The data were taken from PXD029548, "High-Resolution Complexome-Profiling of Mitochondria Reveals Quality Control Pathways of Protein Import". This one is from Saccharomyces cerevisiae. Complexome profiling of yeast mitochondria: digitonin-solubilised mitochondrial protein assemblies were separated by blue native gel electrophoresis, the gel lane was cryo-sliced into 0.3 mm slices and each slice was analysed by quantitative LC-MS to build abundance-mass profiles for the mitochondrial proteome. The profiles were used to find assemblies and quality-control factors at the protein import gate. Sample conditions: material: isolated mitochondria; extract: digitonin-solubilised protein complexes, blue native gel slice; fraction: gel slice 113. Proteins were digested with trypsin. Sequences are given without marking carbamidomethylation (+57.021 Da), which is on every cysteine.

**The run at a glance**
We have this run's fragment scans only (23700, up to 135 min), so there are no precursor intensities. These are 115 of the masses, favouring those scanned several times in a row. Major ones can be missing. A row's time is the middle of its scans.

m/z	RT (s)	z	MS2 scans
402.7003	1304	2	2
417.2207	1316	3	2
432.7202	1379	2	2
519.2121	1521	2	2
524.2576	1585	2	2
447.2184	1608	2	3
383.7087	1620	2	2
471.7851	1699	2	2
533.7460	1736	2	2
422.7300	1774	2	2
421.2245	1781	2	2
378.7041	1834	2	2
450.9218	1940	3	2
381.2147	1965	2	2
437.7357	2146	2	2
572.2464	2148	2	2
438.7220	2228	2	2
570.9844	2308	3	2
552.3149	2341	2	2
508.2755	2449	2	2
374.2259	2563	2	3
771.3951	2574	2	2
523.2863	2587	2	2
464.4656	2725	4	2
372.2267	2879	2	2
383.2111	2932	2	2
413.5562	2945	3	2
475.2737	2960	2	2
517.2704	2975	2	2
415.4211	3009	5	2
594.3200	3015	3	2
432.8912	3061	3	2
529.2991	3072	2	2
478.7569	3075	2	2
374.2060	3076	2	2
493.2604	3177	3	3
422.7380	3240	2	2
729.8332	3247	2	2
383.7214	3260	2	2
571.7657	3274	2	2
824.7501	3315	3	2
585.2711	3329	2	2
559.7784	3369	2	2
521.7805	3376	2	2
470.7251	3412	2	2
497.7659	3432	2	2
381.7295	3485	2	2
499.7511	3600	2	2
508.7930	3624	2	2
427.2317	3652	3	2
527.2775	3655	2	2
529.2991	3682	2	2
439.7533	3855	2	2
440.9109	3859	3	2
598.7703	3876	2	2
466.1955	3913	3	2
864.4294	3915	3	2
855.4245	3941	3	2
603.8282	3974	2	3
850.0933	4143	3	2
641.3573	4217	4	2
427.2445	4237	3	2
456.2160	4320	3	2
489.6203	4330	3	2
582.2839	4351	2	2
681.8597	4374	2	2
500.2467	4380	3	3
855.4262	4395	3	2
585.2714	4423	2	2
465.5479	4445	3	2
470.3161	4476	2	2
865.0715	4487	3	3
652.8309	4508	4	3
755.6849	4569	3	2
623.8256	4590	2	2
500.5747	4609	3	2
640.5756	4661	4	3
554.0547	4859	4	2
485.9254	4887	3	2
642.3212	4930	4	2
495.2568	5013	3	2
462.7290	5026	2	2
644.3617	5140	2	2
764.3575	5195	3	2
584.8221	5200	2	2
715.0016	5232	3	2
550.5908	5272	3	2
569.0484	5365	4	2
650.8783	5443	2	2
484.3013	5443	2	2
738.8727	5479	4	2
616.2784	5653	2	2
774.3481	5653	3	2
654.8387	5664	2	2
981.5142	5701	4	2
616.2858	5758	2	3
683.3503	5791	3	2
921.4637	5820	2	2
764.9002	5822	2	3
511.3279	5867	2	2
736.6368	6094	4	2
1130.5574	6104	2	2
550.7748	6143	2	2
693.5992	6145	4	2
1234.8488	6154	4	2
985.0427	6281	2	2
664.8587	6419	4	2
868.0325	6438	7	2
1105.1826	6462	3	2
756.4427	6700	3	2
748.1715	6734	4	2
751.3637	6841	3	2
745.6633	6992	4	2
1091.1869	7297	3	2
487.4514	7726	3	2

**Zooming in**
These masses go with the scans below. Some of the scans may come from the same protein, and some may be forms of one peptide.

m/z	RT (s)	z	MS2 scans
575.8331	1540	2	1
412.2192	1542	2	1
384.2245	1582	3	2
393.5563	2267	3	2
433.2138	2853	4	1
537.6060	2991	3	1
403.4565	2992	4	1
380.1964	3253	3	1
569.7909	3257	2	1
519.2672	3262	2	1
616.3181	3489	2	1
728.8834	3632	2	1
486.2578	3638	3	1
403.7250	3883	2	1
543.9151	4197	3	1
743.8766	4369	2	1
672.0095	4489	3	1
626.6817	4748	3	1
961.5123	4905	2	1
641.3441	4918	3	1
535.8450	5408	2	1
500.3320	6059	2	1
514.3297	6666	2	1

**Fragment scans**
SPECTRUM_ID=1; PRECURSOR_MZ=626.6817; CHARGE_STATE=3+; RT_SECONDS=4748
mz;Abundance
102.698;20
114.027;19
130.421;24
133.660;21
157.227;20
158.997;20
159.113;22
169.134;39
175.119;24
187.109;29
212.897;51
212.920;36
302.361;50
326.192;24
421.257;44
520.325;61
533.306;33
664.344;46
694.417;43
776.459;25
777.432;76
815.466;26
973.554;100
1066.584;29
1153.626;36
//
Explained peaks:
  175.12 y1
  533.31 y5
  664.34 y6
  777.43 y7
  973.55 y9
  421.26 b4
  520.33 b5
Putative peptide: HIGIVQQEPVLMSGTIR
Probability correct: 0.90

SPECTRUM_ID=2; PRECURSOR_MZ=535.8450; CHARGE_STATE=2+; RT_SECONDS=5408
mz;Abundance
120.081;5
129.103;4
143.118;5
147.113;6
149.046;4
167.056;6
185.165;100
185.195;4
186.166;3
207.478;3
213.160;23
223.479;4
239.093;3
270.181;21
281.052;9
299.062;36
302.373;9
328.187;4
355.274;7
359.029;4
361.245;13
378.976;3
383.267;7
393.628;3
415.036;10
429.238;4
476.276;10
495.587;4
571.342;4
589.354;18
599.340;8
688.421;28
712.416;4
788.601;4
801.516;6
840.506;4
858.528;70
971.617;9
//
Explained peaks:
  147.11 y1
  361.25 y3
  476.28 y4
  589.35 y5
  688.42 y6
  801.52 y7
  858.53 y8
  971.62 y9
  213.16 b2
  270.18 b3
  383.27 b4
  129.10 y1-H2O
  571.34 y5-H2O
  840.51 y8-H2O
  185.17 a2
  328.19 int. VLD
  186.17 a2 isotope
Putative peptide: VIGIVLDTLK
Probability correct: 0.99

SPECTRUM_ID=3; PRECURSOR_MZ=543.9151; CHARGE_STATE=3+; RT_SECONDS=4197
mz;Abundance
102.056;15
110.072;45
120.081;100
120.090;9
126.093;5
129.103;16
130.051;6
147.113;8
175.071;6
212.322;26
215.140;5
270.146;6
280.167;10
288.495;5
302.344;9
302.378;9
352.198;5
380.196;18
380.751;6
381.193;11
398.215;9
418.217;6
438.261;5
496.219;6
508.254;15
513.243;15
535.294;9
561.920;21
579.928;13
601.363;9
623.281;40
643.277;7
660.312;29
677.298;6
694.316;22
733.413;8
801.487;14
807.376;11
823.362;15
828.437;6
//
Explained peaks:
  147.11 y1
  398.22 y3
  513.24 y4
  660.31 y5
  807.38 y6
  130.05 b1
  380.20 b3
  508.25 b4
  623.28 b5
  694.32 b6
  823.36 b7
  129.10 y1-H2O
  381.19 y3-NH3
  496.22 y4-NH3
  677.30 b6-NH3
  102.06 a1
  215.14 a2
  352.20 a3
  110.07 H immonium
  120.08 F immonium
Putative peptide: [Formyl]-TLHQDAEFFDNHK
Probability correct: 0.80

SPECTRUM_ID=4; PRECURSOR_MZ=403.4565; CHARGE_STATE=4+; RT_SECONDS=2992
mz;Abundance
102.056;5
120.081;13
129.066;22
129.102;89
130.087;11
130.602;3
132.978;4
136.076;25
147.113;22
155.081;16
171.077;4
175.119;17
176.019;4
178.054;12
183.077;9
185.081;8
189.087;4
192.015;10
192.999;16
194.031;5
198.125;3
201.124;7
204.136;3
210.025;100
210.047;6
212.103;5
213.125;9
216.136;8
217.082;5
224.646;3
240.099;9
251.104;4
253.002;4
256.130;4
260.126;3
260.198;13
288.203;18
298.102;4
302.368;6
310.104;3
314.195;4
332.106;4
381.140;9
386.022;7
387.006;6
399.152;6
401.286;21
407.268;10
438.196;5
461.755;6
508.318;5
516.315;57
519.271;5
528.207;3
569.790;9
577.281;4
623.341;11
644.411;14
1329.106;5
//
Explained peaks:
  175.12 y1
  288.20 y2
  401.29 y3
  516.32 y4
  644.41 y5
  461.76 y7 2+
  519.27 y8 2+
  569.79 y9 2+
  314.20 y5-NH3 2+
  240.10 b2-H2O
  102.06 a1
  136.08 Y immonium
Putative peptide: EQSKTDDYKDIIR
Probability correct: 0.99

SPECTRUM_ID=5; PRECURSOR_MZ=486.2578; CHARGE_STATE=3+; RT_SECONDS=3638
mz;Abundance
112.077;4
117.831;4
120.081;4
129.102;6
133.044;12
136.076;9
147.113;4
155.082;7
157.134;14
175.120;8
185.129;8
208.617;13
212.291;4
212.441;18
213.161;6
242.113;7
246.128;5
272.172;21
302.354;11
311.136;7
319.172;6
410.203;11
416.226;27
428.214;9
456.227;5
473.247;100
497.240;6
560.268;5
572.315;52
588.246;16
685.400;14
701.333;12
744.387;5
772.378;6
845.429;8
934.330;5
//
Explained peaks:
  175.12 y1
  319.17 y3
  416.23 y4
  208.62 y4 2+
  473.25 y5
  572.32 y6
  685.40 y7
  845.43 y8
  185.13 b2
  772.38 b8
  456.23 y5-NH3
  157.13 a2
  155.08 int. PG
  213.16 int. IV
  242.11 int. PGS
  428.21 int. PGSSV
  588.25 int. PGSSVC
  133.04 C(cam) immonium
Putative peptide: IAPGSSVCIVGPSGR
Probability correct: 0.99

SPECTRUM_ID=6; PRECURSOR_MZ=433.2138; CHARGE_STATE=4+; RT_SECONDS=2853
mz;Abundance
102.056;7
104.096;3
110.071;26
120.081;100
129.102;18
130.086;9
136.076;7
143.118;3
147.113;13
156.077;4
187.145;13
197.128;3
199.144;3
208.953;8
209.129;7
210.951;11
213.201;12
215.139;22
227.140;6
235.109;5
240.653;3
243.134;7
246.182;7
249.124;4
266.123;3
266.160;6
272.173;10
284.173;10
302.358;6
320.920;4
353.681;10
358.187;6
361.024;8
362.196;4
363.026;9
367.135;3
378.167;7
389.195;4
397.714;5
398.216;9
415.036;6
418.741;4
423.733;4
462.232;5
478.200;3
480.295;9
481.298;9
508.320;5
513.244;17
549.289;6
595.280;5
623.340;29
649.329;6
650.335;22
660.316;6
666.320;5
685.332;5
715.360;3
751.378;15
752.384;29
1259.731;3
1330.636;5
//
Explained peaks:
  147.11 y1
  284.17 y2
  398.22 y3
  513.24 y4
  660.32 y5
  480.30 b4
  240.65 b4 2+
  362.20 b6 2+
  397.71 b7 2+
  462.23 b8 2+
  129.10 y1-H2O
  130.09 y1-NH3
  266.16 y2-H2O
  353.68 b6-NH3 2+
  389.20 b7-NH3 2+
  367.14 int. DNH
  102.06 E immonium
  110.07 H immonium
  120.08 F immonium
Putative peptide: KTLHQDAEFFDNHK
Probability correct: 0.99

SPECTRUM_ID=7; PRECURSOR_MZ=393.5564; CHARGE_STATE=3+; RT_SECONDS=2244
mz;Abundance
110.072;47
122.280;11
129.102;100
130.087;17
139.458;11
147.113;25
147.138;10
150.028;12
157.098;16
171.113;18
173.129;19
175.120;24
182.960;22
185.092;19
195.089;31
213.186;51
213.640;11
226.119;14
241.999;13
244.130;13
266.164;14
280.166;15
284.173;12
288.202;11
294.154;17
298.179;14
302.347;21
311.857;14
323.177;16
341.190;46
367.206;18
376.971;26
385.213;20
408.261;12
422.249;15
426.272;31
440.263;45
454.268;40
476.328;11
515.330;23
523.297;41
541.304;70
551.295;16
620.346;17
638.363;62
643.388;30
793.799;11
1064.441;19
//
Explained peaks:
  147.11 y1
  284.17 y2
  341.19 y3
  440.26 y4
  157.10 b3 2+
  426.27 b4
  213.64 b4 2+
  541.30 b5
  129.10 y1-H2O
  130.09 y1-NH3
  266.16 y2-H2O
  422.25 y4-H2O
  408.26 b4-H2O
  523.30 b5-H2O
  620.35 b6-H2O
  280.17 int. PSI-H2O
  294.15 int. VGH
  298.18 int. PSI
  110.07 H immonium
Putative peptide: KPSIS[Formyl]PTVGHK
Probability correct: 0.55
Competing matches: [Formyl]-KPSISPTVGHK (confidence 0.30)
Too few site-determining ions to place the modification firmly.

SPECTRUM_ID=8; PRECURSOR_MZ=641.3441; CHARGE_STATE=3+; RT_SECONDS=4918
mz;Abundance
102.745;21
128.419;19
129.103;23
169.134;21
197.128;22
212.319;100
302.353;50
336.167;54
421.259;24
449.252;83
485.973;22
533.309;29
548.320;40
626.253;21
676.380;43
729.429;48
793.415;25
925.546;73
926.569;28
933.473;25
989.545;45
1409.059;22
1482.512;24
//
Explained peaks:
  533.31 y5
  793.42 y7
  989.55 y9
  336.17 b3
  449.25 b4
  548.32 b5
  676.38 b6
  933.47 b8
  729.43 y7-CH4SO
  925.55 y9-CH4SO
  421.26 a4
Putative peptide: [Formyl]-HIGIVQQEPVLM[Oxidation]SGTIR
Probability correct: 0.40

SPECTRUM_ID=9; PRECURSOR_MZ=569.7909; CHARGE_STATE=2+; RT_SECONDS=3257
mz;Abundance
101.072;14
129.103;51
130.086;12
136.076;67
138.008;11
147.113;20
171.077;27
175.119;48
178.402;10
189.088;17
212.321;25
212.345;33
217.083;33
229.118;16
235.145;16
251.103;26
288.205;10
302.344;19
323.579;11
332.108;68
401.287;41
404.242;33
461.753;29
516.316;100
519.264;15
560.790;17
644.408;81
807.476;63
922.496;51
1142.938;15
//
Against scan 4, the neutral mass is about 472.23 Da lighter. The peaks in common include scan 4's y1, y2, y3, y4, y5, y7 2+ and y8 2+.
Explained peaks:
  175.12 y1
  288.21 y2
  401.29 y3
  516.32 y4
  644.41 y5
  807.48 y6
  404.24 y6 2+
  922.50 y7
  461.75 y7 2+
  519.26 y8 2+
  217.08 b2
  332.11 b3
  189.09 a2
  560.79 prec-H2O 2+
  229.12 int. DI
  136.08 Y immonium
Putative peptide: TDDYKDIIR
Probability correct: 0.99

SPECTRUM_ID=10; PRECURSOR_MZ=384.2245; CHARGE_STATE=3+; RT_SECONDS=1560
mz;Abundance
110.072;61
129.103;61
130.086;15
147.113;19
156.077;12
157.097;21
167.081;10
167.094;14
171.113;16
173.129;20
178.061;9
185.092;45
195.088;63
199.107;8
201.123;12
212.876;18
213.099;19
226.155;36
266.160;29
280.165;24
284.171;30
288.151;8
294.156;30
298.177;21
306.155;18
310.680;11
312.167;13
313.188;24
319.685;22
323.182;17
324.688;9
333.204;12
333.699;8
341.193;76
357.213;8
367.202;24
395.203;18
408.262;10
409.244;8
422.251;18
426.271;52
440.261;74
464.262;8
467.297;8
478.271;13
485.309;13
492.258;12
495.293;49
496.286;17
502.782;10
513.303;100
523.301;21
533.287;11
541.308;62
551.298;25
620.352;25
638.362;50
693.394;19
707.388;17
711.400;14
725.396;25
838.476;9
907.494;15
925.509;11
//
Explained peaks:
  147.11 y1
  284.17 y2
  341.19 y3
  440.26 y4
  541.31 y5
  638.36 y6
  319.69 y6 2+
  725.40 y7
  838.48 y8
  280.17 y8 3+
  925.51 y9
  226.16 b2
  313.19 b3
  157.10 b3 2+
  426.27 b4
  513.30 b5
  711.40 b7
  502.78 b10 2+
  129.10 y1-H2O
  130.09 y1-NH3
  266.16 y2-H2O
  323.18 y3-H2O
  422.25 y4-H2O
  523.30 y5-H2O
  620.35 y6-H2O
  310.68 y6-H2O 2+
  707.39 y7-H2O
  907.49 y9-H2O
  408.26 b4-H2O
  409.24 b4-NH3
  495.29 b5-H2O
  693.39 b7-H2O
  485.31 a5
  167.08 int. PS-H2O
  167.09 int. GH-CO
  171.11 int. PT-CO
  173.13 int. SI-CO
  185.09 int. PS
  195.09 int. GH
  199.11 int. PT
  201.12 int. SI
  294.16 int. VGH
  298.18 int. PSI
  395.20 int. TVGH
  492.26 int. PTVGH
  110.07 H immonium
Putative peptide: KPSISPTVGHK
Probability correct: 0.99

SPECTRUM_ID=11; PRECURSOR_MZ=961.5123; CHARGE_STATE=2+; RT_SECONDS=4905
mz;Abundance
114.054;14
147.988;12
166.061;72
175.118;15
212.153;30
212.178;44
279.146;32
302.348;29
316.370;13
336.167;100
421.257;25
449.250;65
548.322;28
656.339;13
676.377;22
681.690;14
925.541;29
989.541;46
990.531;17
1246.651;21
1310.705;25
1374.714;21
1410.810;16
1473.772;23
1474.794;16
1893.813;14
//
Explained peaks:
  175.12 y1
  989.54 y9
  1246.65 y11
  1374.71 y12
  1473.77 y13
  166.06 b1
  279.15 b2
  336.17 b3
  449.25 b4
  548.32 b5
  676.38 b6
  925.54 y9-CH4SO
  1310.71 y12-CH4SO
  421.26 a4
Putative peptide: [Formyl]-HIGIVQQEPVLM[Oxidation]SGTIR
Probability correct: 0.90

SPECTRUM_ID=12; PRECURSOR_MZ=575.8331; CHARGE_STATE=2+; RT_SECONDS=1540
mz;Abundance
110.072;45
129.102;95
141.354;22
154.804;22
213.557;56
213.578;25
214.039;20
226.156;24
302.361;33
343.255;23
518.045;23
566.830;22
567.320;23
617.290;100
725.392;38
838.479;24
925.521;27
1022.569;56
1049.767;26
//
Same neutral mass as scan 10, at another charge and at about the same time. Shared peaks include that scan's b2, y7, y8 and y9.
Explained peaks:
  725.39 y7
  838.48 y8
  925.52 y9
  1022.57 y10
  226.16 b2
  129.10 y1-H2O
  566.83 prec-H2O 2+
  567.32 prec-NH3 2+
  110.07 H immonium
Putative peptide: KPSISPTVGHK
Probability correct: 0.90

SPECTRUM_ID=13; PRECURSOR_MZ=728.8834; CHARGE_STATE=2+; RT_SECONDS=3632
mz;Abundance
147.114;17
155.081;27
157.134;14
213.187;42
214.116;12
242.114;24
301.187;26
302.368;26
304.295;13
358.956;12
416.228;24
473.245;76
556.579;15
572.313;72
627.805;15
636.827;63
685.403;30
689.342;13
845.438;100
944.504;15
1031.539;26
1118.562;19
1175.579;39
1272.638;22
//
Same neutral mass as scan 5, at another charge and at about the same time. Recurring here: that scan's y4, y5, y6, y7 and y8.
Explained peaks:
  416.23 y4
  473.25 y5
  572.31 y6
  685.40 y7
  845.44 y8
  944.50 y9
  1031.54 y10
  1118.56 y11
  1175.58 y12
  1272.64 y13
  636.83 y13 2+
  627.81 y13-H2O 2+
  157.13 a2
  155.08 int. PG
  242.11 int. PGS
Putative peptide: IAPGSSVCIVGPSGR
Probability correct: 0.99

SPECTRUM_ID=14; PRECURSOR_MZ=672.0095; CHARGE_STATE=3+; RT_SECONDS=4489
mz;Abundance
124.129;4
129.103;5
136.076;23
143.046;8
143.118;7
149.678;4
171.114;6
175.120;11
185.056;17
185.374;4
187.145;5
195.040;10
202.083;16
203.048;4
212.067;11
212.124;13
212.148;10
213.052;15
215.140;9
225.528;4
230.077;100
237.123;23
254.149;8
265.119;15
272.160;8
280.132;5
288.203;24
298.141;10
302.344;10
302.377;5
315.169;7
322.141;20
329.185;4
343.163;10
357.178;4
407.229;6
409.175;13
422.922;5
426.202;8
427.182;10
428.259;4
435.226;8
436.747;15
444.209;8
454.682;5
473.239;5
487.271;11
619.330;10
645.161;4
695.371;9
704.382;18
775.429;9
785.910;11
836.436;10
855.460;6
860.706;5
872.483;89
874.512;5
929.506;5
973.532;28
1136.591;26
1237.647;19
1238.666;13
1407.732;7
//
Explained peaks:
  175.12 y1
  288.20 y2
  775.43 y6
  872.48 y7
  436.75 y7 2+
  973.53 y8
  487.27 y8 2+
  1136.59 y9
  1237.65 y10
  619.33 y10 2+
  1407.73 y12
  704.38 y12 2+
  785.91 y13 2+
  836.44 y14 2+
  230.08 b2
  343.16 b3
  444.21 b4
  329.19 y5-NH3 2+
  855.46 y7-NH3
  695.37 y12-H2O 2+
  212.07 b2-H2O
  213.05 b2-NH3
  426.20 b4-H2O
  427.18 b4-NH3
  202.08 a2
  315.17 a3
  143.12 int. GL-CO
  171.11 int. GL
  187.15 int. IT-CO
  215.14 int. IT
  237.12 int. TY-CO
  254.15 int. GLT-H2O
  265.12 int. TY
  272.16 int. GLT
  322.14 int. TYG
  435.23 int. ITYG
  136.08 Y immonium
Putative peptide: DNITYGLTYTPTKEEIR
Probability correct: 0.99

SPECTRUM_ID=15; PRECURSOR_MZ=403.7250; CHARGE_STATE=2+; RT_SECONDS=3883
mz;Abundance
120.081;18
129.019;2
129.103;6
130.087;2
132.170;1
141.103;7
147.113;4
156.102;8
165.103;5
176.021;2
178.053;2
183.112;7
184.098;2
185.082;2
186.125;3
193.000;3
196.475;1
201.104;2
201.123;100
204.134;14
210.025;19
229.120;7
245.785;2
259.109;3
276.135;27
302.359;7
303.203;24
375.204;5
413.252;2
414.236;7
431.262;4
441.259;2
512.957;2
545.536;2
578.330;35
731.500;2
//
Explained peaks:
  147.11 y1
  204.13 y2
  303.20 y3
  431.26 y4
  578.33 y5
  229.12 b2
  129.10 y1-H2O
  130.09 y1-NH3
  186.13 y2-H2O
  413.25 y4-H2O
  414.24 y4-NH3
  201.12 a2
  276.14 int. FQ
  375.20 int. FQV
  120.08 F immonium
Putative peptide: DIFQVGK
Probability correct: 0.99

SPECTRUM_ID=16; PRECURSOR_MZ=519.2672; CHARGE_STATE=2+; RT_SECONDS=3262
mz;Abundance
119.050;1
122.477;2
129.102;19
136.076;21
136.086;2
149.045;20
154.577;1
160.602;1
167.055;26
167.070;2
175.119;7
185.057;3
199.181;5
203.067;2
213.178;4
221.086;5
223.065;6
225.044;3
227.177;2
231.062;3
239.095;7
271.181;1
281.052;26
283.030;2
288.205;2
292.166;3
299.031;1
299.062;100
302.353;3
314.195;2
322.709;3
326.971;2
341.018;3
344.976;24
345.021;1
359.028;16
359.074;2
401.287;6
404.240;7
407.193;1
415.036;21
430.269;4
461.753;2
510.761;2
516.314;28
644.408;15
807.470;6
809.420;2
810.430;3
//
Compared with scan 9, this peptide measures about 101.05 Da lighter. Recurring here: scan 9's y1, y2, y3, y4, y5, y6, y6 2+ and y7 2+. Moved by the same mass: that scan's b3 to 231.06 (b2 here).
Explained peaks:
  175.12 y1
  288.21 y2
  401.29 y3
  516.31 y4
  644.41 y5
  322.71 y5 2+
  807.47 y6
  404.24 y6 2+
  461.75 y7 2+
  231.06 b2
  314.20 y5-NH3 2+
  203.07 a2
  407.19 int. DYK
  136.08 Y immonium
Putative peptide: DDYKDIIR
Probability correct: 0.99

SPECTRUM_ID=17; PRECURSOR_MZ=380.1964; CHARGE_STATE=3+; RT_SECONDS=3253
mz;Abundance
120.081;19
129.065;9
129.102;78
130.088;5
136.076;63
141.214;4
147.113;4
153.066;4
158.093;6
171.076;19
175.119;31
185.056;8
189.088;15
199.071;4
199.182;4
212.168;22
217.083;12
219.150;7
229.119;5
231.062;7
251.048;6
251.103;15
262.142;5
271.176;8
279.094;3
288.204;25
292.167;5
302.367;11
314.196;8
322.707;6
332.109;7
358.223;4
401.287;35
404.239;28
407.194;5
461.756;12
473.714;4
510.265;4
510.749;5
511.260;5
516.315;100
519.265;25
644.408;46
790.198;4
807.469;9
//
Same neutral mass as scan 9, at another charge and at about the same time. Recurring here: scan 9's y2, y3, y4, y5, y6, y6 2+, y7 2+ and y8 2+.
Explained peaks:
  175.12 y1
  288.20 y2
  401.29 y3
  516.32 y4
  644.41 y5
  322.71 y5 2+
  807.47 y6
  404.24 y6 2+
  461.76 y7 2+
  519.27 y8 2+
  217.08 b2
  332.11 b3
  158.09 y1-NH3
  271.18 y2-NH3
  314.20 y5-NH3 2+
  510.27 y8-H2O 2+
  510.75 y8-NH3 2+
  199.07 b2-H2O
  189.09 a2
  229.12 int. DI
  231.06 int. DD
  292.17 int. YK
  407.19 int. DYK
  136.08 Y immonium
Putative peptide: TDDYKDIIR
Probability correct: 0.99

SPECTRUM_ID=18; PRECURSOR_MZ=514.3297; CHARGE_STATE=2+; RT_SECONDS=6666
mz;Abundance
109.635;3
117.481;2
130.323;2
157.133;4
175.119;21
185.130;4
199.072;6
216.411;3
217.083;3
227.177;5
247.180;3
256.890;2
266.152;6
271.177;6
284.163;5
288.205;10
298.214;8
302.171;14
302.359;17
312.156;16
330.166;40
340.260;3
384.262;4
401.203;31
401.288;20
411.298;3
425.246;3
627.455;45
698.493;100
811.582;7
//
Explained peaks:
  175.12 y1
  288.21 y2
  401.29 y3
  627.46 y5
  698.49 y6
  811.58 y7
  217.08 b2
  330.17 b3
  401.20 b4
  271.18 y2-NH3
  384.26 y3-NH3
  199.07 b2-H2O
  312.16 b3-H2O
  302.17 a3
  157.13 int. IA-CO
  185.13 int. IA
  227.18 int. LL
  298.21 int. IAL
  340.26 int. LLL
  411.30 int. IALL
Putative peptide: [Formyl]-STIALLLLR
Probability correct: 0.85

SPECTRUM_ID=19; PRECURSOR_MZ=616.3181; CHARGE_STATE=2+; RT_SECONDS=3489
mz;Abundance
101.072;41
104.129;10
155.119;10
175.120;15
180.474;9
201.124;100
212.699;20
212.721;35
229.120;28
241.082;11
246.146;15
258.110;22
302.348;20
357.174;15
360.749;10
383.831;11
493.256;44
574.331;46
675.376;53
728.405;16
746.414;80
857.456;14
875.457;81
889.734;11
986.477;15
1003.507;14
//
Explained peaks:
  175.12 y1
  574.33 y5
  675.38 y6
  746.41 y7
  875.46 y8
  1003.51 y9
  229.12 b2
  357.17 b3
  728.41 y7-H2O
  857.46 y8-H2O
  986.48 y9-NH3
  493.26 y9-H2O 2+
  201.12 a2
  258.11 int. QE
  101.07 Q immonium
Putative peptide: DLQEATGQLTR
Probability correct: 0.99

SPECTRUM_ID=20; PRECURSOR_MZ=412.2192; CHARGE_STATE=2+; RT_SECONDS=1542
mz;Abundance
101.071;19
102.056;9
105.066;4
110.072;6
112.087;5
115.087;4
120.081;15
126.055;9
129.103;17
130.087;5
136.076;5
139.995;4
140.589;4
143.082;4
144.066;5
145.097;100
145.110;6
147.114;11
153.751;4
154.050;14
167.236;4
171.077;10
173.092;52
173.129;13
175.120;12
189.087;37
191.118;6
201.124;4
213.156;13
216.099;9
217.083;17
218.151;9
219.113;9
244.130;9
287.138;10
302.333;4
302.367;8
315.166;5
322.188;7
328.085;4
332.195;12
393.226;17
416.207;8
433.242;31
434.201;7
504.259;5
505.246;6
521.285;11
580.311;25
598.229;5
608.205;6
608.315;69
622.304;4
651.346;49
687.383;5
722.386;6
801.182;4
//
Explained peaks:
  147.11 y1
  218.15 y2
  332.20 y3
  433.24 y4
  580.31 y5
  651.35 y6
  722.39 y7
  173.09 b2
  244.13 b3
  129.10 y1-H2O
  130.09 y1-NH3
  201.12 y2-NH3
  315.17 y3-NH3
  145.10 a2
  115.09 int. AA-CO
  143.08 int. AA
  191.12 int. AF-CO
  216.10 int. TN
  219.11 int. AF
  287.14 int. TNA
  434.20 int. AFTN
  120.08 F immonium
Putative peptide: TAAFTNAK
Probability correct: 0.99

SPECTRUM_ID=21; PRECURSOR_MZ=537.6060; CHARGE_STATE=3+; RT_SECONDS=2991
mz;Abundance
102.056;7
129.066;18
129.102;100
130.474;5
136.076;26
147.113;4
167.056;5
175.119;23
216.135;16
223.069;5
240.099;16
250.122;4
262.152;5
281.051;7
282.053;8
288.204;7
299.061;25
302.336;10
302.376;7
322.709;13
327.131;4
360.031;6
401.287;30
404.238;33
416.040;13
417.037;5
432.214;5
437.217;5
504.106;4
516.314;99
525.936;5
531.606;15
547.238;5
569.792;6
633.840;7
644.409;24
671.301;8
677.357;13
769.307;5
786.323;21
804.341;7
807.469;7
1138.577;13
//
Same neutral mass as scan 4, at another charge and at about the same time. Recurring here: that scan's y1, y2, y3, y4, y5 and y9 2+.
Explained peaks:
  175.12 y1
  288.20 y2
  401.29 y3
  516.31 y4
  644.41 y5
  322.71 y5 2+
  807.47 y6
  404.24 y6 2+
  1138.58 y9
  569.79 y9 2+
  633.84 y10 2+
  677.36 y11 2+
  804.34 b7
  240.10 b2-H2O
  327.13 b3-H2O
  671.30 b6-H2O
  786.32 b7-H2O
  102.06 a1
  531.61 prec-H2O 3+
  216.14 int. SK
  136.08 Y immonium
Putative peptide: EQSKTDDYKDIIR
Probability correct: 0.99

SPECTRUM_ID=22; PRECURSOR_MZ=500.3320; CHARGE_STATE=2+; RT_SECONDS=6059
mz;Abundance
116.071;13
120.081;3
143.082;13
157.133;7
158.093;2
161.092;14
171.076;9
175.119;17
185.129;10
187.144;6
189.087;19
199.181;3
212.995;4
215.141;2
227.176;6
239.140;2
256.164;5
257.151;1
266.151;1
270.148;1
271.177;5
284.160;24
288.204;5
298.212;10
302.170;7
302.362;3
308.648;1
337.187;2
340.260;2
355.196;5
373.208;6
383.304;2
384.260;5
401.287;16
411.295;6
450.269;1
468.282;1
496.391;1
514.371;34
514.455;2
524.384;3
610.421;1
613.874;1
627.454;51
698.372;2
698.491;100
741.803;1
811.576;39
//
Compared with scan 18, the neutral mass is about 28.00 Da lighter. The peaks in common include that scan's y1, y2, y3, y5, y6 and y7. Moved by the same mass: that scan's b2 to 189.09, b3 to 302.17, b4 to 373.21.
Explained peaks:
  175.12 y1
  288.20 y2
  401.29 y3
  514.37 y4
  627.45 y5
  698.49 y6
  811.58 y7
  189.09 b2
  302.17 b3
  373.21 b4
  158.09 y1-NH3
  271.18 y2-NH3
  384.26 y3-NH3
  171.08 b2-H2O
  284.16 b3-H2O
  355.20 b4-H2O
  468.28 b5-H2O
  161.09 a2
  157.13 int. IA-CO
  185.13 int. IA
  187.14 int. TI-CO
  199.18 int. LL-CO
  215.14 int. TI
  227.18 int. LL
  298.21 int. IAL
  340.26 int. LLL
  411.30 int. IALL
Putative peptide: STIALLLLR
Probability correct: 0.99

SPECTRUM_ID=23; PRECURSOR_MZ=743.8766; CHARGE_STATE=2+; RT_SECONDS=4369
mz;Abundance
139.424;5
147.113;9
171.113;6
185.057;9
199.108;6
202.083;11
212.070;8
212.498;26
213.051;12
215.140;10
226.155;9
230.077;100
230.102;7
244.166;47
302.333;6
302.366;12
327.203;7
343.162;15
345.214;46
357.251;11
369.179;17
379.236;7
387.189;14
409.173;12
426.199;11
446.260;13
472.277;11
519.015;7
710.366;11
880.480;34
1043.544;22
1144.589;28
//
Against scan 14, the neutral mass is about 527.27 Da lighter. Recurring here: scan 14's b2 and b3. Moved by the same mass: scan 14's y7 to 345.21 (y3 here), y8 to 446.26 (y4 here), y10 to 710.37 (y6 here), y12 to 880.48 (y8 here).
Explained peaks:
  147.11 y1
  345.21 y3
  446.26 y4
  710.37 y6
  880.48 y8
  1043.54 y9
  1144.59 y10
  230.08 b2
  343.16 b3
  327.20 y3-H2O
  212.07 b2-H2O
  213.05 b2-NH3
  426.20 b4-H2O
  202.08 a2
  171.11 int. GL
  199.11 int. TP
  215.14 int. IT
Putative peptide: DNITYGLTYTPTK
Probability correct: 0.99

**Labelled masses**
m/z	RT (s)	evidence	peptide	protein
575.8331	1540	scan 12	KPSISPTVGHK	MDL2
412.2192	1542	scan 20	TAAFTNAK	MDL2
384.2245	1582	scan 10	KPSISPTVGHK	MDL2
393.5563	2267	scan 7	KPSIS[Formyl]PTVGHK (site uncertain)	MDL2
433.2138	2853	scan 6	KTLHQDAEFFDNHK	MDL2
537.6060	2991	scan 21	EQSKTDDYKDIIR	MDL2
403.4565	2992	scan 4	EQSKTDDYKDIIR	MDL2
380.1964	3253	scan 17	TDDYKDIIR	MDL2
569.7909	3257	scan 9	TDDYKDIIR	MDL2
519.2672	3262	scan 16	DDYKDIIR	MDL2
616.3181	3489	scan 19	DLQEATGQLTR	MDL2
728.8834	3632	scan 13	IAPGSSVCIVGPSGR	MDL2
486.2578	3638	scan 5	IAPGSSVCIVGPSGR	MDL2
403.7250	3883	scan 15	DIFQVGK	MDL2
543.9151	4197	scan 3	[Formyl]-TLHQDAEFFDNHK (uncertain)	MDL2, if the peptide is right
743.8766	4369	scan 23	DNITYGLTYTPTK	MDL2
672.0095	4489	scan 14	DNITYGLTYTPTKEEIR	MDL2
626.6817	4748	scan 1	HIGIVQQEPVLMSGTIR	MDL2
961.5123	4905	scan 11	[Formyl]-HIGIVQQEPVLM[Oxidation]SGTIR	MDL2
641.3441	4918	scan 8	[Formyl]-HIGIVQQEPVLM[Oxidation]SGTIR (only a guess)	MDL2, if the peptide is right
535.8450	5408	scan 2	VIGIVLDTLK	MDL2
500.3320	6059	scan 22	STIALLLLR	MDL2
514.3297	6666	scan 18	[Formyl]-STIALLLLR	MDL2

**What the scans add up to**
- Scans 1, 2, 4, 5, 6, 7, 9, 10, 11, 12, 13, 14, 15, 16, 17, 18, 19, 20, 21, 22 and 23: 14 peptides of ATP-dependent permease MDL2, mitochondrial (MDL2, P33311). These scans cover residues 95-107, 139-148, 210-223, 298-308, 339-353, 428-438, 471-485, 488-496 and 523-556 of its 773 residues. Scans 3 and 8 may belong here too.